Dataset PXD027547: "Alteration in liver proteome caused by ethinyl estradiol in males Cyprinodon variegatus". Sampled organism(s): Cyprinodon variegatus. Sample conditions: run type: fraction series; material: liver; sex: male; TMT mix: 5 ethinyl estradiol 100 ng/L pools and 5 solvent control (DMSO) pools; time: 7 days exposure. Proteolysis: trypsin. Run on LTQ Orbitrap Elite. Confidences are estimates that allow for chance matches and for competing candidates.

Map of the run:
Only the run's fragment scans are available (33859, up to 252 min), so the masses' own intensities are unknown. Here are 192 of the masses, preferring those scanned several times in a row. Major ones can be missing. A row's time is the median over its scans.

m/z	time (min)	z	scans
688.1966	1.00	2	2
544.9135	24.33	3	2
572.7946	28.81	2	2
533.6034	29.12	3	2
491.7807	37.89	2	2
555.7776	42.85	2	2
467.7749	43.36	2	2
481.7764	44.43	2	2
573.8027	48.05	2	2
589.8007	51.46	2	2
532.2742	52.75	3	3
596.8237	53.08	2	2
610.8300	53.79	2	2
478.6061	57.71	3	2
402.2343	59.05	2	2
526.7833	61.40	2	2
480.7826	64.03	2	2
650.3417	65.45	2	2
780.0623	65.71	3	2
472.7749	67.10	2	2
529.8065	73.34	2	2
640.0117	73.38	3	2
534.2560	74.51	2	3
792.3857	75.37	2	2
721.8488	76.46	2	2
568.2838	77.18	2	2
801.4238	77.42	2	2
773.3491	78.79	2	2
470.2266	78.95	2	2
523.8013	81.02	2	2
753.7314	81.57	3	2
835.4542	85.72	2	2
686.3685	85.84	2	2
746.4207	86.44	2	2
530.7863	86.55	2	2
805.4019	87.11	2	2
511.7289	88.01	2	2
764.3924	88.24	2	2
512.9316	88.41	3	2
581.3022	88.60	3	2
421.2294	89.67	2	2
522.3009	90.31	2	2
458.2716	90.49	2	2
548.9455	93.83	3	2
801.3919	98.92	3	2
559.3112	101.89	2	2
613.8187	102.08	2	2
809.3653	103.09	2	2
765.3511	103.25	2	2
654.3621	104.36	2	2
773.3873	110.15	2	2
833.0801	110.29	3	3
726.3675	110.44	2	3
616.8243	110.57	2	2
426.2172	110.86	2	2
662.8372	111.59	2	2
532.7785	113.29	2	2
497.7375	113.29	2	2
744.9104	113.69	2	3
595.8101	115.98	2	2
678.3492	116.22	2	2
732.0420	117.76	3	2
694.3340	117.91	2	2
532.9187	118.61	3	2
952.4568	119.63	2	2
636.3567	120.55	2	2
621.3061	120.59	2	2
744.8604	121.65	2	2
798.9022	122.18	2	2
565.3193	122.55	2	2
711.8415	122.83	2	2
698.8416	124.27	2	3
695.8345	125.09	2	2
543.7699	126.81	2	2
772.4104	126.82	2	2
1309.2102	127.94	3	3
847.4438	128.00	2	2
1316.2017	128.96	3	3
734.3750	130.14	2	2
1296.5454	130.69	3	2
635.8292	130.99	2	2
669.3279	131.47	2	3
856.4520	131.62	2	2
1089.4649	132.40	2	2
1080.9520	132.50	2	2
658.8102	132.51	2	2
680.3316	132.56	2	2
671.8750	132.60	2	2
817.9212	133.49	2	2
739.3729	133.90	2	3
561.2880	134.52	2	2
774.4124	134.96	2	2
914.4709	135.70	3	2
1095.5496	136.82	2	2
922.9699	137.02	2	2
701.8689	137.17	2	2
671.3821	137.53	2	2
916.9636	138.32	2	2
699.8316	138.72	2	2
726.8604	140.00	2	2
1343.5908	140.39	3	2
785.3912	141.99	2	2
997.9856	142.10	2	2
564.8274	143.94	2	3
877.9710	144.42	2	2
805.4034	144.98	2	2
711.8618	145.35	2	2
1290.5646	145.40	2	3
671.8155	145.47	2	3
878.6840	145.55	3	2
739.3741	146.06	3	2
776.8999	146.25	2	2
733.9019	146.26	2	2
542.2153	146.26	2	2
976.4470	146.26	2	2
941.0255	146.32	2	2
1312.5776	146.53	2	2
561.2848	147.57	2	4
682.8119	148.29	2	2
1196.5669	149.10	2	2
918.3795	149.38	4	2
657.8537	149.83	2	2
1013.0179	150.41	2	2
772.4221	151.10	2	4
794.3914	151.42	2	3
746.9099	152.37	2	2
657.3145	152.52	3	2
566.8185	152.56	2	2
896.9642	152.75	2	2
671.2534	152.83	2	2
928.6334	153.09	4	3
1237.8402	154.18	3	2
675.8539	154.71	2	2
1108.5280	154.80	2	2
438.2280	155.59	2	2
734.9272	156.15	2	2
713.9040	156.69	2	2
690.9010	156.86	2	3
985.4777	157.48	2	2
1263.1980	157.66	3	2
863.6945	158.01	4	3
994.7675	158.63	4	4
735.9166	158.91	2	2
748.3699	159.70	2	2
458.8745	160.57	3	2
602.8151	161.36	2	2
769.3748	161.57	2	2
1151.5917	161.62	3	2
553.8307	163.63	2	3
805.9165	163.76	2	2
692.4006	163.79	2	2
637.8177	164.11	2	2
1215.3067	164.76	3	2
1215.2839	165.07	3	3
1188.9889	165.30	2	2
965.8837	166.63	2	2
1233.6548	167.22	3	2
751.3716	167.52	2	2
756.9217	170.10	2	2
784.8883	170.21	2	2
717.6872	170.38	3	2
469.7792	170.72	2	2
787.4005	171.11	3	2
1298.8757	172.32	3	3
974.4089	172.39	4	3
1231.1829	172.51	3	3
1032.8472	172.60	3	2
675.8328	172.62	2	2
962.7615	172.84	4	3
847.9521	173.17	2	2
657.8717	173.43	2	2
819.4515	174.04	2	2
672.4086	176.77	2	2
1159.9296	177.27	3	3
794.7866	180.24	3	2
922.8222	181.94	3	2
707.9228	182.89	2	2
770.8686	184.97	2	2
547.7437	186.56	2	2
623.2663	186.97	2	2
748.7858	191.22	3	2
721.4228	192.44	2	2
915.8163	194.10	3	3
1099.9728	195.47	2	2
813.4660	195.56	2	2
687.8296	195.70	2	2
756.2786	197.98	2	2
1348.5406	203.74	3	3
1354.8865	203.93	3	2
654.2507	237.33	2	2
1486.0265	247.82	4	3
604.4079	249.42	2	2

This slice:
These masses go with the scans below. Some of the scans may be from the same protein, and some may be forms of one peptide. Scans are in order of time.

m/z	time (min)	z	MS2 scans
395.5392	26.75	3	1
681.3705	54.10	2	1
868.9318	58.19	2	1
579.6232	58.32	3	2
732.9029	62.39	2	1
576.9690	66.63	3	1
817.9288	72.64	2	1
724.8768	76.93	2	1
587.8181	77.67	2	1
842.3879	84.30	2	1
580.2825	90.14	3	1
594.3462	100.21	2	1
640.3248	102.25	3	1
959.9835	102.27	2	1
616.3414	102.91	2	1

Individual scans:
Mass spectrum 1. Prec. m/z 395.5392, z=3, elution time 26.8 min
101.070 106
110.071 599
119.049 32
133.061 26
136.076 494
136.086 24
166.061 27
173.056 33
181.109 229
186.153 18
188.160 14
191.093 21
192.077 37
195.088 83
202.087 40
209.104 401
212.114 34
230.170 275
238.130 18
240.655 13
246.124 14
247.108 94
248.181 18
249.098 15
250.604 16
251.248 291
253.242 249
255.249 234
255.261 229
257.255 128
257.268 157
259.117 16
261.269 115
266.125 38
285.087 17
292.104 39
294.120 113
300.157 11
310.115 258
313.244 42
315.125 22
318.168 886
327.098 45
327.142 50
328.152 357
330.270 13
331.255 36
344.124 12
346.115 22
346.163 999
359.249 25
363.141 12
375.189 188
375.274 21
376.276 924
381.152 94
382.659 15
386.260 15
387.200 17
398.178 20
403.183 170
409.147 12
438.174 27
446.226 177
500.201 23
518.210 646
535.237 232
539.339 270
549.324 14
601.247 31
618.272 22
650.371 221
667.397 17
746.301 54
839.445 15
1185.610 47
Fragment assignments: [(376.276, "y1"), (539.339, "y2"), (667.397, "y3"), (839.445, "y5"), (209.104, "b2"), (346.163, "b3"), (403.183, "b4"), (518.210, "b5"), (359.249, "y1-NH3"), (650.371, "y3-NH3"), (191.093, "b2-H2O"), (328.152, "b3-H2O"), (500.201, "b5-H2O"), (250.604, "b5-H2O 2+"), (315.125, "b6-NH3 2+"), (181.109, "a2"), (318.168, "a3"), (375.189, "a4"), (173.056, "internal GD"), (195.088, "internal HG"), (266.125, "internal AHG"), (310.115, "internal HGD"), (381.152, "internal AHGD"), (438.174, "internal HGDQ"), (101.070, "imm Q"), (110.071, "imm H"), (136.076, "imm Y"), (230.170, "tag ion")]
Possible sequences:
- HAHGDQYK(+229.16) (99%)
From: Isocitrate dehydrogenase [NADP] (A0A3Q2C9H4)

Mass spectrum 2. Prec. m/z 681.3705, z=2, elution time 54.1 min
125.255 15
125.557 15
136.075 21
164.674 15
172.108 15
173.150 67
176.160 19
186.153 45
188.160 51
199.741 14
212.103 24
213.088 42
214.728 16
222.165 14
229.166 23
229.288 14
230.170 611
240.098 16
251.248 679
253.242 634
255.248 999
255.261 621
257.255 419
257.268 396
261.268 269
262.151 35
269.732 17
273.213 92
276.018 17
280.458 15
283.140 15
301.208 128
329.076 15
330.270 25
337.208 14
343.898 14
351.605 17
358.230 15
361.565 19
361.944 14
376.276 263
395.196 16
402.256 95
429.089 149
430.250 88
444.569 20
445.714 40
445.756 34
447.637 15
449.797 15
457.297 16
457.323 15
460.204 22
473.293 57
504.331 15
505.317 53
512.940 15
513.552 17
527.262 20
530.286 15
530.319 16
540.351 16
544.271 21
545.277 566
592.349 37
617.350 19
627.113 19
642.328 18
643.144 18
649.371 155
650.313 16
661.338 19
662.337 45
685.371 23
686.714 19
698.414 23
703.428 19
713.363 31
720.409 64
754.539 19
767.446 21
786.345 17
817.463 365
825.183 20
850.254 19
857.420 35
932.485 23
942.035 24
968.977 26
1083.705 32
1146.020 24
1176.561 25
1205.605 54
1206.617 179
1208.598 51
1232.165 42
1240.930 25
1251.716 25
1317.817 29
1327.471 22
Fragment assignments: [(376.276, "y1"), (505.317, "y2"), (592.349, "y3"), (649.371, "y4"), (720.409, "y5"), (817.463, "y6"), (932.485, "y7"), (301.208, "b1"), (430.250, "b2"), (545.277, "b3"), (642.328, "b4"), (713.363, "b5"), (857.420, "b7"), (527.262, "b3-H2O"), (273.213, "a1"), (402.256, "a2"), (685.371, "a5"), (230.170, "tag ion")]
Possible sequences:
- (+229.16)-AEDPAGSEK(+229.16) (99%)
From: Zinc finger protein 574-like (A0A3Q2CN74)

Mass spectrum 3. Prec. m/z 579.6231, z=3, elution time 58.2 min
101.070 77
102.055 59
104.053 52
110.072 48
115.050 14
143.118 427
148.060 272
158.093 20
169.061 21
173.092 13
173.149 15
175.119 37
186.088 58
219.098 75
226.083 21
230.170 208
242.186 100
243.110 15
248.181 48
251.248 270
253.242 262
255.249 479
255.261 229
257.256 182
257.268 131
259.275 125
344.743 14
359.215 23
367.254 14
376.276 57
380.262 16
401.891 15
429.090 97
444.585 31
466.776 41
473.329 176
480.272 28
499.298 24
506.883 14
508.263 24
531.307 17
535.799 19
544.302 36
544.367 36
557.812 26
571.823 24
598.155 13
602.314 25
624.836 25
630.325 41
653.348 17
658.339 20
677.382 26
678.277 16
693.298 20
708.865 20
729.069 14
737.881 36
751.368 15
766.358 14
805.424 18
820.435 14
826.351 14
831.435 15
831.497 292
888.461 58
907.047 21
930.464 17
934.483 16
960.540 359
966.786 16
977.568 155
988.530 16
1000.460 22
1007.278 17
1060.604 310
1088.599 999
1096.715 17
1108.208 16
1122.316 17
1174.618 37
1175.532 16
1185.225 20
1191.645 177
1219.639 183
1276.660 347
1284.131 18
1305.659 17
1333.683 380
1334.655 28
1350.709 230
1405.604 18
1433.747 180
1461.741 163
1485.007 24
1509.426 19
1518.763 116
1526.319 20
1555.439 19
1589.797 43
Fragment assignments: [(148.060, "y1"), (219.098, "y2"), (359.215, "b1"), (831.497, "b3"), (960.540, "b4"), (1088.599, "b5"), (1219.639, "b6"), (1276.660, "b7"), (1333.683, "b8"), (1461.741, "b9"), (1518.763, "b10"), (1589.797, "b11"), (535.799, "b5-H2O 2+"), (630.325, "b7-NH3 2+"), (658.339, "b8-H2O 2+"), (751.368, "b10-NH3 2+"), (1060.604, "a5"), (1191.645, "a6"), (1433.747, "a9"), (243.110, "internal GGQ"), (101.070, "imm Q"), (102.055, "imm E"), (104.053, "imm M"), (230.170, "tag ion")]
Possible sequences:
- (+229.16)-EK(+229.16)DEQMGGQGAE (99%)
From: T-complex protein 1 subunit gamma (A0A3Q2DJW8)

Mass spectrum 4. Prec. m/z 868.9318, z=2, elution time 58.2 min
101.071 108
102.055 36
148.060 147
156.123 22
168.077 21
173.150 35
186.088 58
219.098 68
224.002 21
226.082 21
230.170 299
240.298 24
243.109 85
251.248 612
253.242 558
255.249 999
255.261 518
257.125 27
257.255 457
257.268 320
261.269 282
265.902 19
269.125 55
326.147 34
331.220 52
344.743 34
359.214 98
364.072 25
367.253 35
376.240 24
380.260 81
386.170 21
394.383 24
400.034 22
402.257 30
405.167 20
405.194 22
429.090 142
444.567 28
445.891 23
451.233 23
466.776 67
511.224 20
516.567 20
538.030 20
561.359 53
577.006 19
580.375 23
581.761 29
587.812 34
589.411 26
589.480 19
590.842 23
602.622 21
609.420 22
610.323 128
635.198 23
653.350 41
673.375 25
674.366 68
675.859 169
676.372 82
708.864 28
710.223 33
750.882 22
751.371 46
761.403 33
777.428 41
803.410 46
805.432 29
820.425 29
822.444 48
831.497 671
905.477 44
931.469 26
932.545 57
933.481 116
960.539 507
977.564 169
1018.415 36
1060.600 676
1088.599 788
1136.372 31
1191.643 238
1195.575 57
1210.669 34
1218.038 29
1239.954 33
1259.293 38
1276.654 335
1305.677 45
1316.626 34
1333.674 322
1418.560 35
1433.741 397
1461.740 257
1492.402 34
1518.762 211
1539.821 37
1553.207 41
The same neutral mass as scan 3, at another charge and at about the same time. Shared peaks include that scan's b4, b5, b7, b8, b9, b10, y1 and y2.
Fragment assignments: [(148.060, "y1"), (219.098, "y2"), (359.214, "b1"), (831.497, "b3"), (960.539, "b4"), (1088.599, "b5"), (610.323, "b6 2+"), (1276.654, "b7"), (1333.674, "b8"), (1461.740, "b9"), (1518.762, "b10"), (386.170, "y4-H2O"), (750.882, "b10-H2O 2+"), (751.371, "b10-NH3 2+"), (331.220, "a1"), (932.545, "a4"), (1060.600, "a5"), (1433.741, "a9"), (243.109, "internal GGQ"), (257.125, "internal QGA"), (101.071, "imm Q"), (102.055, "imm E"), (230.170, "tag ion")]
Possible sequences:
- (+229.16)-EK(+229.16)DEQMGGQGAE (99%)
From: T-complex protein 1 subunit gamma (A0A3Q2DJW8)

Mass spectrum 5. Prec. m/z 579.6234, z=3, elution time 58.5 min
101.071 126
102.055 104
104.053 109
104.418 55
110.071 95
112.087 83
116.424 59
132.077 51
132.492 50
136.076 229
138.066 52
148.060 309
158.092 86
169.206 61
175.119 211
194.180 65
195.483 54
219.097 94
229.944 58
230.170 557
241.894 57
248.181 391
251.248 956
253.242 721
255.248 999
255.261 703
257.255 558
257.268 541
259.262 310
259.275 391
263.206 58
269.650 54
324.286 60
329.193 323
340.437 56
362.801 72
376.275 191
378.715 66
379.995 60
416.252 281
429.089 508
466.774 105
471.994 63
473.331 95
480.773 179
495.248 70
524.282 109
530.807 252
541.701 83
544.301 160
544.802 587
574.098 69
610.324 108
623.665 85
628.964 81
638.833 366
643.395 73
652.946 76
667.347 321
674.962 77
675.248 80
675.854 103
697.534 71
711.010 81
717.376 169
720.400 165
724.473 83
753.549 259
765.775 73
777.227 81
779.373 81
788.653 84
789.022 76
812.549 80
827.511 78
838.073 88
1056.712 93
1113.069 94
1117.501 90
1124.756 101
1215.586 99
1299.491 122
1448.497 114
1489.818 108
Same neutral mass as scan 4, at another charge and at about the same time. Recurring here: that scan's b6 2+, y1 and y2.
Fragment assignments: [(148.060, "y1"), (219.097, "y2"), (416.252, "b3 2+"), (480.773, "b4 2+"), (544.802, "b5 2+"), (610.324, "b6 2+"), (638.833, "b7 2+"), (667.347, "b8 2+"), (101.071, "imm Q"), (102.055, "imm E"), (104.053, "imm M"), (230.170, "tag ion")]
Possible sequences:
- (+229.16)-EK(+229.16)DEQMGGQGAE (99%)
From: T-complex protein 1 subunit gamma (A0A3Q2DJW8)

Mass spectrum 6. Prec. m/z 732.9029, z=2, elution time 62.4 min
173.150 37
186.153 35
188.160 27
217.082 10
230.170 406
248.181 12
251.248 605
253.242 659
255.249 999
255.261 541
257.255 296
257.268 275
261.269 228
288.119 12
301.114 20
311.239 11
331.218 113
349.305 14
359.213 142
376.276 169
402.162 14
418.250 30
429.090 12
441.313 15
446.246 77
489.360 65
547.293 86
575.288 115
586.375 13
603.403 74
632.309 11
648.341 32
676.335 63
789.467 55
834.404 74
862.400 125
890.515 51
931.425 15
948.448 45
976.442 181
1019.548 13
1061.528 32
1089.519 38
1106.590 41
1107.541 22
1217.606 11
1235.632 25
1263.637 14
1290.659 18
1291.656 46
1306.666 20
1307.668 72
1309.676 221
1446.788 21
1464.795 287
Fragment assignments: [(376.276, "y1"), (489.360, "y2"), (603.403, "y3"), (789.467, "y5"), (890.515, "y6"), (1106.590, "y8"), (359.213, "b1"), (446.246, "b2"), (575.288, "b3"), (676.335, "b4"), (862.400, "b6"), (976.442, "b7"), (1089.519, "b8"), (586.375, "y3-NH3"), (331.218, "a1"), (418.250, "a2"), (547.293, "a3"), (648.341, "a4"), (834.404, "a6"), (948.448, "a7"), (1061.528, "a8"), (1464.795, "precursor"), (288.119, "internal ETG"), (301.114, "internal GEN"), (402.162, "internal TGEN"), (230.170, "tag ion")]
Possible sequences:
- (+229.16)-ESETGENIK(+229.16) (99%)
From: Stress-70 protein, mitochondrial (A0A3Q2G7D8)

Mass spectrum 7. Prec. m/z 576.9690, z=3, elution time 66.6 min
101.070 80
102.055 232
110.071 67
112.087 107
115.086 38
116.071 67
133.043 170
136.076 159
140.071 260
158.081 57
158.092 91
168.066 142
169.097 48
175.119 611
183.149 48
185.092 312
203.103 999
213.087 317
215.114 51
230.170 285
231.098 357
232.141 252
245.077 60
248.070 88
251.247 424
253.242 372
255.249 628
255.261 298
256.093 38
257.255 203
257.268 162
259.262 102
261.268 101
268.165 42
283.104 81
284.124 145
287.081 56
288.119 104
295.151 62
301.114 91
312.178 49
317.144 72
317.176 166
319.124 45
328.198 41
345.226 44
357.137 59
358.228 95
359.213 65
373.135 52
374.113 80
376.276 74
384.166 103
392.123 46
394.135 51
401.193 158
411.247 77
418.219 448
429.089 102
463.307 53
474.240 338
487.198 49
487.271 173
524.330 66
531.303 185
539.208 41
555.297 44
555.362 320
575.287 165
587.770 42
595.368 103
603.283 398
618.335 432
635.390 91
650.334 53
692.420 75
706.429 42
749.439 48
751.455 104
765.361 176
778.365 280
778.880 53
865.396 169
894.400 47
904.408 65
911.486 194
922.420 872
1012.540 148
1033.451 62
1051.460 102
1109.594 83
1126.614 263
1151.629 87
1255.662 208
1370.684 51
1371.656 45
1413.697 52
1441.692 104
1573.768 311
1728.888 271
Fragment assignments: [(175.119, "y1"), (345.226, "y3"), (555.362, "y5"), (1126.614, "y10"), (1255.662, "y11"), (1370.684, "y12"), (359.213, "b1"), (474.240, "b2"), (603.283, "b3"), (587.770, "b8 2+"), (1441.692, "b11"), (158.092, "y1-NH3"), (328.198, "y3-NH3"), (751.455, "y7-NH3"), (911.486, "y8-NH3"), (1012.540, "y9-NH3"), (1109.594, "y10-NH3"), (555.297, "y10-NH3 2+"), (575.287, "a3"), (1413.697, "a11"), (1728.888, "precursor"), (268.165, "internal PLG"), (102.055, "imm E"), (112.087, "imm R-NH3"), (133.043, "imm C(cam)"), (230.170, "tag ion")]
Possible sequences:
- (+229.16)-EDEPTC(+57.02)GRPLGIR (99%)
From: Adipocyte plasma membrane-associated protein (A0A3Q2DY95)

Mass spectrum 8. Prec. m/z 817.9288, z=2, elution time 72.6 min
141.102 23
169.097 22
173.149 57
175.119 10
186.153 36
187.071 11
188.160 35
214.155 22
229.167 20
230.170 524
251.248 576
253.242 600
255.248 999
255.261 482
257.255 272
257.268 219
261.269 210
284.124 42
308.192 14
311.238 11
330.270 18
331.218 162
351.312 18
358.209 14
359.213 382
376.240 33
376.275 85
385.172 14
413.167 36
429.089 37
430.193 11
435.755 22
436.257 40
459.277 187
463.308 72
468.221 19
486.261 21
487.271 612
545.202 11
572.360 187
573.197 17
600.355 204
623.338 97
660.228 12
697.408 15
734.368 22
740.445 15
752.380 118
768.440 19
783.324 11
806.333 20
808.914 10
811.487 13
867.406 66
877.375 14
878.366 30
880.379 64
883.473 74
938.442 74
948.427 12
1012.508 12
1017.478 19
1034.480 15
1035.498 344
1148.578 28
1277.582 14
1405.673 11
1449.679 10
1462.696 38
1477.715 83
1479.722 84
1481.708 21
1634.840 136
Fragment assignments: [(376.275, "y1"), (463.308, "y2"), (623.338, "y3"), (752.380, "y4"), (867.406, "y5"), (938.442, "y6"), (1035.498, "y7"), (1148.578, "y8"), (359.213, "b1"), (487.271, "b2"), (600.355, "b3"), (697.408, "b4"), (768.440, "b5"), (883.473, "b6"), (1012.508, "b7"), (734.368, "y4-H2O"), (1017.478, "y7-H2O"), (331.218, "a1"), (459.277, "a2"), (572.360, "a3"), (740.445, "a5"), (808.914, "precursor-H2O 2+"), (1634.840, "precursor"), (284.124, "internal PAD"), (413.167, "internal PADE"), (573.197, "internal PADEC(+57.02)"), (660.228, "internal PADEC(+57.02)S"), (230.170, "tag ion")]
Possible sequences:
- (+229.16)-EQLPADEC(+57.02)SK(+229.16) (99%)
From: Stress-70 protein, mitochondrial (A0A3Q2G7D8)

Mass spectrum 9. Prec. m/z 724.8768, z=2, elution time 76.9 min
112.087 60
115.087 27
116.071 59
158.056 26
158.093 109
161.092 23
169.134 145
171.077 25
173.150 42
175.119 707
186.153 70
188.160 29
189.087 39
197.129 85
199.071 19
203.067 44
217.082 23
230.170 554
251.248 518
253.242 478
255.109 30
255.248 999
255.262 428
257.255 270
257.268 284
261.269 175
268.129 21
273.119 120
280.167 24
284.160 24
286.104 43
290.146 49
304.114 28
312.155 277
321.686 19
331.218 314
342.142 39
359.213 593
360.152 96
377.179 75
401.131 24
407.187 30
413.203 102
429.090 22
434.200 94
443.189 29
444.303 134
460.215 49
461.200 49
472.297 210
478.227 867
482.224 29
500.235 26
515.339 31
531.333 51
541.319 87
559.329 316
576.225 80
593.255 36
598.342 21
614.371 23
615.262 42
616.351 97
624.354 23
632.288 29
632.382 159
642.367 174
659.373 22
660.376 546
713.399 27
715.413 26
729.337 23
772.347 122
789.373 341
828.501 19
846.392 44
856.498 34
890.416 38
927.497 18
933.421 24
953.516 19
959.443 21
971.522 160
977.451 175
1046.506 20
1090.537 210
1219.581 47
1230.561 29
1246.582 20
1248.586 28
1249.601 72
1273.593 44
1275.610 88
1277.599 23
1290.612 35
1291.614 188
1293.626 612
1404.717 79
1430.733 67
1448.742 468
Fragment assignments: [(175.119, "y1"), (290.146, "y2"), (377.179, "y3"), (478.227, "y4"), (593.255, "y5"), (789.373, "y7"), (890.416, "y8"), (977.451, "y9"), (1090.537, "y10"), (359.213, "b1"), (472.297, "b2"), (559.329, "b3"), (660.376, "b4"), (856.498, "b6"), (971.522, "b7"), (158.093, "y1-NH3"), (273.119, "y2-NH3"), (360.152, "y3-NH3"), (460.215, "y4-H2O"), (461.200, "y4-NH3"), (576.225, "y5-NH3"), (772.347, "y7-NH3"), (959.443, "y9-H2O"), (541.319, "b3-H2O"), (642.367, "b4-H2O"), (953.516, "b7-H2O"), (331.218, "a1"), (444.303, "a2"), (531.333, "a3"), (632.382, "a4"), (828.501, "a6"), (1448.742, "precursor"), (161.092, "internal ST-CO"), (169.134, "internal PV-CO"), (171.077, "internal ST-H2O"), (189.087, "internal ST"), (197.129, "internal PV"), (199.071, "internal DT-H2O"), (203.067, "internal SD"), (217.082, "internal DT"), (286.104, "internal DTS-H2O"), (304.114, "internal DTS"), (312.155, "internal PVD"), (413.203, "internal TPVD"), (500.235, "internal PVDTS"), (615.262, "internal PVDTSD"), (112.087, "imm R-NH3"), (230.170, "tag ion")]
Possible sequences:
- (+229.16)-EISTPVDTSDR (99%)
From: T-complex protein 1 subunit gamma (A0A3Q2DJW8)

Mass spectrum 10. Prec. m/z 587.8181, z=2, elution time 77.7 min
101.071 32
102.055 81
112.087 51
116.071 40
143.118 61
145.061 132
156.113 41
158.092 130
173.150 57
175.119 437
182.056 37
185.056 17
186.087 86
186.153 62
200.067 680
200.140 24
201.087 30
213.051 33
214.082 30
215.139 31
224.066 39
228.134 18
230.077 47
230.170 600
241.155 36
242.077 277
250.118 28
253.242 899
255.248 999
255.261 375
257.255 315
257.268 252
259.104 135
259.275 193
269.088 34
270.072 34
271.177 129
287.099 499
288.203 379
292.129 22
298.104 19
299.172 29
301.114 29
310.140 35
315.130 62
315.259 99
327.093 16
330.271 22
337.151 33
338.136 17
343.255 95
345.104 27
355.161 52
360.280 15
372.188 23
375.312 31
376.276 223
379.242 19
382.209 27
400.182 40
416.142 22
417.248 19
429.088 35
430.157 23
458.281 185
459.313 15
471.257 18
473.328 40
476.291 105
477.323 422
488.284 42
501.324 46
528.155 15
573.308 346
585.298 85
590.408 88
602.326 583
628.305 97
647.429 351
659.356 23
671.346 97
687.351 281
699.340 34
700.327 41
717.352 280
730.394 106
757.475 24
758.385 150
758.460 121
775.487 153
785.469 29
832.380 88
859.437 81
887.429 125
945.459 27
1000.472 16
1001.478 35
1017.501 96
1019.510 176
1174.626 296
Fragment assignments: [(175.119, "y1"), (288.203, "y2"), (417.248, "y3"), (488.284, "y4"), (602.326, "y5"), (717.352, "y6"), (832.380, "y7"), (343.255, "b1"), (458.281, "b2"), (573.308, "b3"), (687.351, "b4"), (758.385, "b5"), (887.429, "b6"), (158.092, "y1-NH3"), (271.177, "y2-NH3"), (471.257, "y4-NH3"), (585.298, "y5-NH3"), (699.340, "y6-H2O"), (700.327, "y6-NH3"), (315.259, "a1"), (659.356, "a4"), (730.394, "a5"), (859.437, "a6"), (1174.626, "precursor"), (301.114, "internal N(+0.98)NA"), (315.130, "internal NAE"), (345.104, "internal DN(+0.98)N"), (416.142, "internal DN(+0.98)NA"), (430.157, "internal N(+0.98)NAE"), (102.055, "imm E"), (112.087, "imm R-NH3"), (230.170, "tag ion")]
Possible sequences:
- (+229.16)-LDN(+0.98)NAELR (99%)
From: Isocitrate dehydrogenase [NADP] (A0A3Q2C9H4)

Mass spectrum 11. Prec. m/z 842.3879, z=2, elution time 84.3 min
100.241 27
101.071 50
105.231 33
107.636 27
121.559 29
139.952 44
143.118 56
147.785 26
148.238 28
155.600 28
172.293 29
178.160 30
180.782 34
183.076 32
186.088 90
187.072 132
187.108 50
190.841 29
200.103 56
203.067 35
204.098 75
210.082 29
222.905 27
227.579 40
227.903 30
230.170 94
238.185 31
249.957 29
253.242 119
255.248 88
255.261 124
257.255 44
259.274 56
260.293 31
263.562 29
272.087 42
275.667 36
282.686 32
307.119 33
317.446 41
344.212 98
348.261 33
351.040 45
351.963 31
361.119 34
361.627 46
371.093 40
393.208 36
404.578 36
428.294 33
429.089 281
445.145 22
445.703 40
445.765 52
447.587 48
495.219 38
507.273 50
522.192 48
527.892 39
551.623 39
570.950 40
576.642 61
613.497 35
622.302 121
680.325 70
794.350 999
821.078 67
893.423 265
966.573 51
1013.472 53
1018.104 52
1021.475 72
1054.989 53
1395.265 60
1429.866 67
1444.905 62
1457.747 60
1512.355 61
Fragment assignments: [(204.098, "y2"), (344.212, "b1"), (507.273, "b2"), (622.302, "b3"), (794.350, "b5"), (893.423, "b6"), (1021.475, "b7"), (186.088, "y2-H2O"), (187.072, "y2-NH3"), (101.071, "imm Q"), (230.170, "tag ion")]
Possible sequences:
- (+229.16)-NYDGDVQSDSVAQG (99%)
From: Isocitrate dehydrogenase [NADP] (A0A3Q2C9H4)

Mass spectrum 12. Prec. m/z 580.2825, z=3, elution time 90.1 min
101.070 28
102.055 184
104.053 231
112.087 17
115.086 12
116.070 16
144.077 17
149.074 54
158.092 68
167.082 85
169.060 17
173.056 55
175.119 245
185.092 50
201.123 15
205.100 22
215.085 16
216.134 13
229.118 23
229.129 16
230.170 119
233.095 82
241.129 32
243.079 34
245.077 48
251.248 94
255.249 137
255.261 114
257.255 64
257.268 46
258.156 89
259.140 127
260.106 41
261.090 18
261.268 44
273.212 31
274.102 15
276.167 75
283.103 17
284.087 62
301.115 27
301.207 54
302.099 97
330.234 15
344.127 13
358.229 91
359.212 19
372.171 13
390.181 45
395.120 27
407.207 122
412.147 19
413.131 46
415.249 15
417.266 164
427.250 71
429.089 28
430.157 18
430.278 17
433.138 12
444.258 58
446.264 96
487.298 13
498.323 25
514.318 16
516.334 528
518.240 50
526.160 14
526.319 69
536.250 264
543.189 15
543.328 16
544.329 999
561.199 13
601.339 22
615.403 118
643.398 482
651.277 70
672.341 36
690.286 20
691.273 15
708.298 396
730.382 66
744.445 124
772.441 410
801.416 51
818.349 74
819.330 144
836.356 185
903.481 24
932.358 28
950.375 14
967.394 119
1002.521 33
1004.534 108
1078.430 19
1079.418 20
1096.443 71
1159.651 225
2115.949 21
Fragment assignments: [(175.119, "y1"), (276.167, "y2"), (407.207, "y3"), (536.250, "y4"), (651.277, "y5"), (708.298, "y6"), (836.356, "y7"), (967.394, "y8"), (1096.443, "y9"), (301.207, "b1"), (358.229, "b2"), (544.329, "b4"), (643.398, "b5"), (772.441, "b6"), (903.481, "b7"), (158.092, "y1-NH3"), (258.156, "y2-H2O"), (259.140, "y2-NH3"), (390.181, "y3-NH3"), (518.240, "y4-H2O"), (690.286, "y6-H2O"), (691.273, "y6-NH3"), (818.349, "y7-H2O"), (819.330, "y7-NH3"), (950.375, "y8-NH3"), (1078.430, "y9-H2O"), (1079.418, "y9-NH3"), (427.250, "b3-H2O"), (526.319, "b4-H2O"), (273.212, "a1"), (330.234, "a2"), (417.266, "a3"), (516.334, "a4"), (615.403, "a5"), (744.445, "a6"), (173.056, "internal GD"), (201.123, "internal VE-CO"), (205.100, "internal MT-CO"), (215.085, "internal MT-H2O"), (229.118, "internal VE"), (233.095, "internal MT"), (243.079, "internal EM-H2O"), (245.077, "internal DE"), (260.106, "internal MQ"), (261.090, "internal EM"), (284.087, "internal GDE-H2O"), (301.115, "internal QGD"), (302.099, "internal GDE"), (430.157, "internal QGDE"), (433.138, "internal GDEM"), (101.070, "imm Q"), (102.055, "imm E"), (104.053, "imm M"), (112.087, "imm R-NH3"), (230.170, "tag ion")]
Possible sequences:
- (+229.16)-AGSVVEMQGDEMTR (99%)
From: Isocitrate dehydrogenase [NADP] (A0A3Q2C9H4)

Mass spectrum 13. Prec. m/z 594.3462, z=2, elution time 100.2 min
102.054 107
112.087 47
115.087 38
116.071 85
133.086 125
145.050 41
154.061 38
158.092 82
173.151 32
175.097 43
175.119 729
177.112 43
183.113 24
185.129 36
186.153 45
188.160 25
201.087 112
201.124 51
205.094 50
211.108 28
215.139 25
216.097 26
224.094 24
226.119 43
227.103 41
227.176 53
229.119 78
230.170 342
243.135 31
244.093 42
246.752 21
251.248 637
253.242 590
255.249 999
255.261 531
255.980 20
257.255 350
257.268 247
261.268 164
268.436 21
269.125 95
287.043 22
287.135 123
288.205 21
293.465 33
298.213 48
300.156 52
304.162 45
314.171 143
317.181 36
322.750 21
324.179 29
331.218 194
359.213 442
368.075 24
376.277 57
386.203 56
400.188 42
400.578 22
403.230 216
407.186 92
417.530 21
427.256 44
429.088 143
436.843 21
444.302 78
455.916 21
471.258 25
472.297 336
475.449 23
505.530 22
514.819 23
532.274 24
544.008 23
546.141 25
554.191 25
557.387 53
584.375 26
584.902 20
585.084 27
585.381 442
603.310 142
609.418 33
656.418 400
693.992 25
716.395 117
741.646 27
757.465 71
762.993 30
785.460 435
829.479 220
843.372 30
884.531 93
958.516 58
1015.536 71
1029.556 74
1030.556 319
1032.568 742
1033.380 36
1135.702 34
Fragment assignments: [(175.119, "y1"), (304.162, "y2"), (403.230, "y3"), (532.274, "y4"), (603.310, "y5"), (716.395, "y6"), (829.479, "y7"), (359.213, "b1"), (472.297, "b2"), (585.381, "b3"), (656.418, "b4"), (785.460, "b5"), (884.531, "b6"), (158.092, "y1-NH3"), (287.135, "y2-NH3"), (386.203, "y3-NH3"), (331.218, "a1"), (444.302, "a2"), (557.387, "a3"), (757.465, "a5"), (298.213, "internal ILA"), (300.156, "internal AEV"), (314.171, "internal LAE"), (427.256, "internal ILAE"), (102.054, "imm E"), (112.087, "imm R-NH3"), (230.170, "tag ion")]
Possible sequences:
- (+229.16)-EILAEVER (99%)
From: T-complex protein 1 subunit gamma (A0A3Q2DJW8)

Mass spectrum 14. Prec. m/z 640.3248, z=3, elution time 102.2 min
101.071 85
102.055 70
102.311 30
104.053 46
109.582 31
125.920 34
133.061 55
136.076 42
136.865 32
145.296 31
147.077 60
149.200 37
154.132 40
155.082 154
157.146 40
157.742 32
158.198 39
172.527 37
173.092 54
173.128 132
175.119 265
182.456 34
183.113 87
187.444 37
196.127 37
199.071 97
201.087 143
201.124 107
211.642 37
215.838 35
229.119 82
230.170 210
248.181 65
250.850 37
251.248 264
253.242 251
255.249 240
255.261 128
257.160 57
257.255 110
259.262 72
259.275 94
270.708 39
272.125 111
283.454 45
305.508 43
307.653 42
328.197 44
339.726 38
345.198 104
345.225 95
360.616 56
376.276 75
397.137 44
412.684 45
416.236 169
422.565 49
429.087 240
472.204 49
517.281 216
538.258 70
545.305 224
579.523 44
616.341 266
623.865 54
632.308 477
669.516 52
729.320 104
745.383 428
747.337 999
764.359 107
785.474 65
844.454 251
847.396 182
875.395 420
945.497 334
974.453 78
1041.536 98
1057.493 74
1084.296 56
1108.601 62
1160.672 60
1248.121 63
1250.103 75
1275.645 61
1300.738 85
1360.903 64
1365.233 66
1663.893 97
Fragment assignments: [(175.119, "y1"), (345.225, "y3"), (545.305, "y5"), (616.341, "y6"), (745.383, "y7"), (844.454, "y8"), (945.497, "y9"), (345.198, "b1"), (416.236, "b2"), (517.281, "b3"), (632.308, "b4"), (747.337, "b5"), (875.395, "b6"), (974.453, "b7"), (257.160, "y2-NH3"), (328.197, "y3-NH3"), (729.320, "b5-H2O"), (1057.493, "b8-H2O"), (847.396, "a6"), (155.082, "internal AT-H2O"), (173.092, "internal AT"), (173.128, "internal VT-CO"), (183.113, "internal VT-H2O"), (201.087, "internal EA"), (201.124, "internal VT"), (229.119, "internal VE"), (272.125, "internal EAA"), (101.071, "imm Q"), (102.055, "imm E"), (230.170, "tag ion")]
Possible sequences:
- (+229.16)-DATDDQVTVEAAEAVR (99%)
From: Isocitrate dehydrogenase [NADP] (A0A3Q2C9H4)

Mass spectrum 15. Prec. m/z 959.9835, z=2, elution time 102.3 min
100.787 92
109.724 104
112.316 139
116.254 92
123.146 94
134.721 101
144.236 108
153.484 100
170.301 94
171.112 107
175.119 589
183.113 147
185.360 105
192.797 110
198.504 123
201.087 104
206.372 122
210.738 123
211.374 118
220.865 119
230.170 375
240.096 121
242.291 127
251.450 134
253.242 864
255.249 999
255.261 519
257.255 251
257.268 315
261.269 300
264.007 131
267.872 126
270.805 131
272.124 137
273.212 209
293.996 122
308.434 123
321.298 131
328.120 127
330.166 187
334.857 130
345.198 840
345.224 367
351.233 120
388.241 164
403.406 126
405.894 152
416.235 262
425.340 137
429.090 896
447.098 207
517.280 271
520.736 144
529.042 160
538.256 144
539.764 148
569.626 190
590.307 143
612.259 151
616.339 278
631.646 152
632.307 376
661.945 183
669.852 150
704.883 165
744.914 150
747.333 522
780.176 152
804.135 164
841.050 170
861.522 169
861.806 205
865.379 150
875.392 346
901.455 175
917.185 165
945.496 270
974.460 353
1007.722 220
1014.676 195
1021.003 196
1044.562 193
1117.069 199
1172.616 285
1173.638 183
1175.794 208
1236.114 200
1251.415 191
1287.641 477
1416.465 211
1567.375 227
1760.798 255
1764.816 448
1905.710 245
The same neutral mass as scan 14, at another charge and at about the same time. Shared peaks include scan 14's b4, b5, b6, b7, y1, y3, y6 and y9.
Fragment assignments: [(175.119, "y1"), (345.224, "y3"), (616.339, "y6"), (945.496, "y9"), (1044.562, "y10"), (1172.616, "y11"), (1287.641, "y12"), (345.198, "b1"), (416.235, "b2"), (517.280, "b3"), (632.307, "b4"), (747.333, "b5"), (875.392, "b6"), (974.460, "b7"), (388.241, "a2"), (272.124, "internal EAA"), (330.166, "internal TVE"), (230.170, "tag ion")]
Possible sequences:
- (+229.16)-DATDDQVTVEAAEAVR (99%)
From: Isocitrate dehydrogenase [NADP] (A0A3Q2C9H4)

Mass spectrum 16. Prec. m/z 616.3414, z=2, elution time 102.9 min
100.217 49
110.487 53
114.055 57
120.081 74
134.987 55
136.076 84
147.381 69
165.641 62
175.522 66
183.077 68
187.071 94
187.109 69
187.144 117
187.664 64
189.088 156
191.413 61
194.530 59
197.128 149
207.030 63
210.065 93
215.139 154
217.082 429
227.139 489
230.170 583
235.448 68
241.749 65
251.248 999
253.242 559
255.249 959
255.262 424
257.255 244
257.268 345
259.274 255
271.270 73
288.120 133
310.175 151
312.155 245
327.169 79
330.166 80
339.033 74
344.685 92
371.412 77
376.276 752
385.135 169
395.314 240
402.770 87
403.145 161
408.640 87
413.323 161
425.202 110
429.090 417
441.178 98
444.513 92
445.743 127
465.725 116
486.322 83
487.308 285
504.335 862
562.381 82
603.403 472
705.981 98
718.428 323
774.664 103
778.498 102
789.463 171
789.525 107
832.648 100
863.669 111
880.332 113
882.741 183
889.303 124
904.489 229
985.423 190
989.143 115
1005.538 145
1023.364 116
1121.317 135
Fragment assignments: [(376.276, "y1"), (504.335, "y2"), (603.403, "y3"), (718.428, "y4"), (789.463, "y5"), (904.489, "y6"), (1005.538, "y7"), (114.055, "b1"), (227.139, "b2"), (486.322, "y2-H2O"), (487.308, "y2-NH3"), (310.175, "b3-H2O"), (425.202, "b4-H2O"), (288.120, "internal TDA"), (312.155, "internal LTD-H2O"), (330.166, "internal LTD"), (403.145, "internal TDAD"), (230.170, "tag ion")]
Possible sequences:
- (+42.01)-ALTDADVQK(+229.16) (99%)
From: a variant or close relative of ATPase H+ transporting V1 subunit E1b (A0A3Q2D2X3)

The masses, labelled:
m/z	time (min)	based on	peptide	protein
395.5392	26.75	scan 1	HAHGDQYK(+229.16)	Isocitrate dehydrogenase [NADP] (A0A3Q2C9H4)
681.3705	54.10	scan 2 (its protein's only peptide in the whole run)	(+229.16)-AEDPAGSEK(+229.16)	Zinc finger protein 574-like (A0A3Q2CN74) (rests on one peptide)
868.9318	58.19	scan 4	(+229.16)-EK(+229.16)DEQMGGQGAE	T-complex protein 1 subunit gamma (A0A3Q2DJW8)
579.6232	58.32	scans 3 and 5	(+229.16)-EK(+229.16)DEQMGGQGAE	T-complex protein 1 subunit gamma (A0A3Q2DJW8)
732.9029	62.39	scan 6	(+229.16)-ESETGENIK(+229.16)	Stress-70 protein, mitochondrial (A0A3Q2G7D8)
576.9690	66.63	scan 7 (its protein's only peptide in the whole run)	(+229.16)-EDEPTC(+57.02)GRPLGIR	Adipocyte plasma membrane-associated protein (A0A3Q2DY95) (rests on one peptide)
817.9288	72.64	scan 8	(+229.16)-EQLPADEC(+57.02)SK(+229.16)	Stress-70 protein, mitochondrial (A0A3Q2G7D8)
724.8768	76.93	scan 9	(+229.16)-EISTPVDTSDR	T-complex protein 1 subunit gamma (A0A3Q2DJW8)
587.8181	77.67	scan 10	(+229.16)-LDN(+0.98)NAELR	Isocitrate dehydrogenase [NADP] (A0A3Q2C9H4)
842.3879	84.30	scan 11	(+229.16)-NYDGDVQSDSVAQG	Isocitrate dehydrogenase [NADP] (A0A3Q2C9H4)
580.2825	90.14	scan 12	(+229.16)-AGSVVEMQGDEMTR	Isocitrate dehydrogenase [NADP] (A0A3Q2C9H4)
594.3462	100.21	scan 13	(+229.16)-EILAEVER	T-complex protein 1 subunit gamma (A0A3Q2DJW8)
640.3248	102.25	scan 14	(+229.16)-DATDDQVTVEAAEAVR	Isocitrate dehydrogenase [NADP] (A0A3Q2C9H4)
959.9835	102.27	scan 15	(+229.16)-DATDDQVTVEAAEAVR	Isocitrate dehydrogenase [NADP] (A0A3Q2C9H4)
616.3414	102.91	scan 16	(+42.01)-ALTDADVQK(+229.16)	a variant or close relative of ATPase H+ transporting V1 subunit E1b (A0A3Q2D2X3)

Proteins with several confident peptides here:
- Scans 1, 10, 11, 12, 14 and 15: 5 peptides of Isocitrate dehydrogenase [NADP] (A0A3Q2C9H4). These scans cover residues 7-20, 50-65, 133-140, 270-283 and 345-352 of its 414 residues.
- Scans 3, 4, 5, 9 and 13: 3 peptides of T-complex protein 1 subunit gamma (A0A3Q2DJW8). These scans cover residues 138-148, 381-388 and 529-540 of its 540 residues.
- Scans 6 and 8: 2 peptides of Stress-70 protein, mitochondrial (A0A3Q2G7D8). These scans cover residues 600-609 and 625-633 of its 687 residues.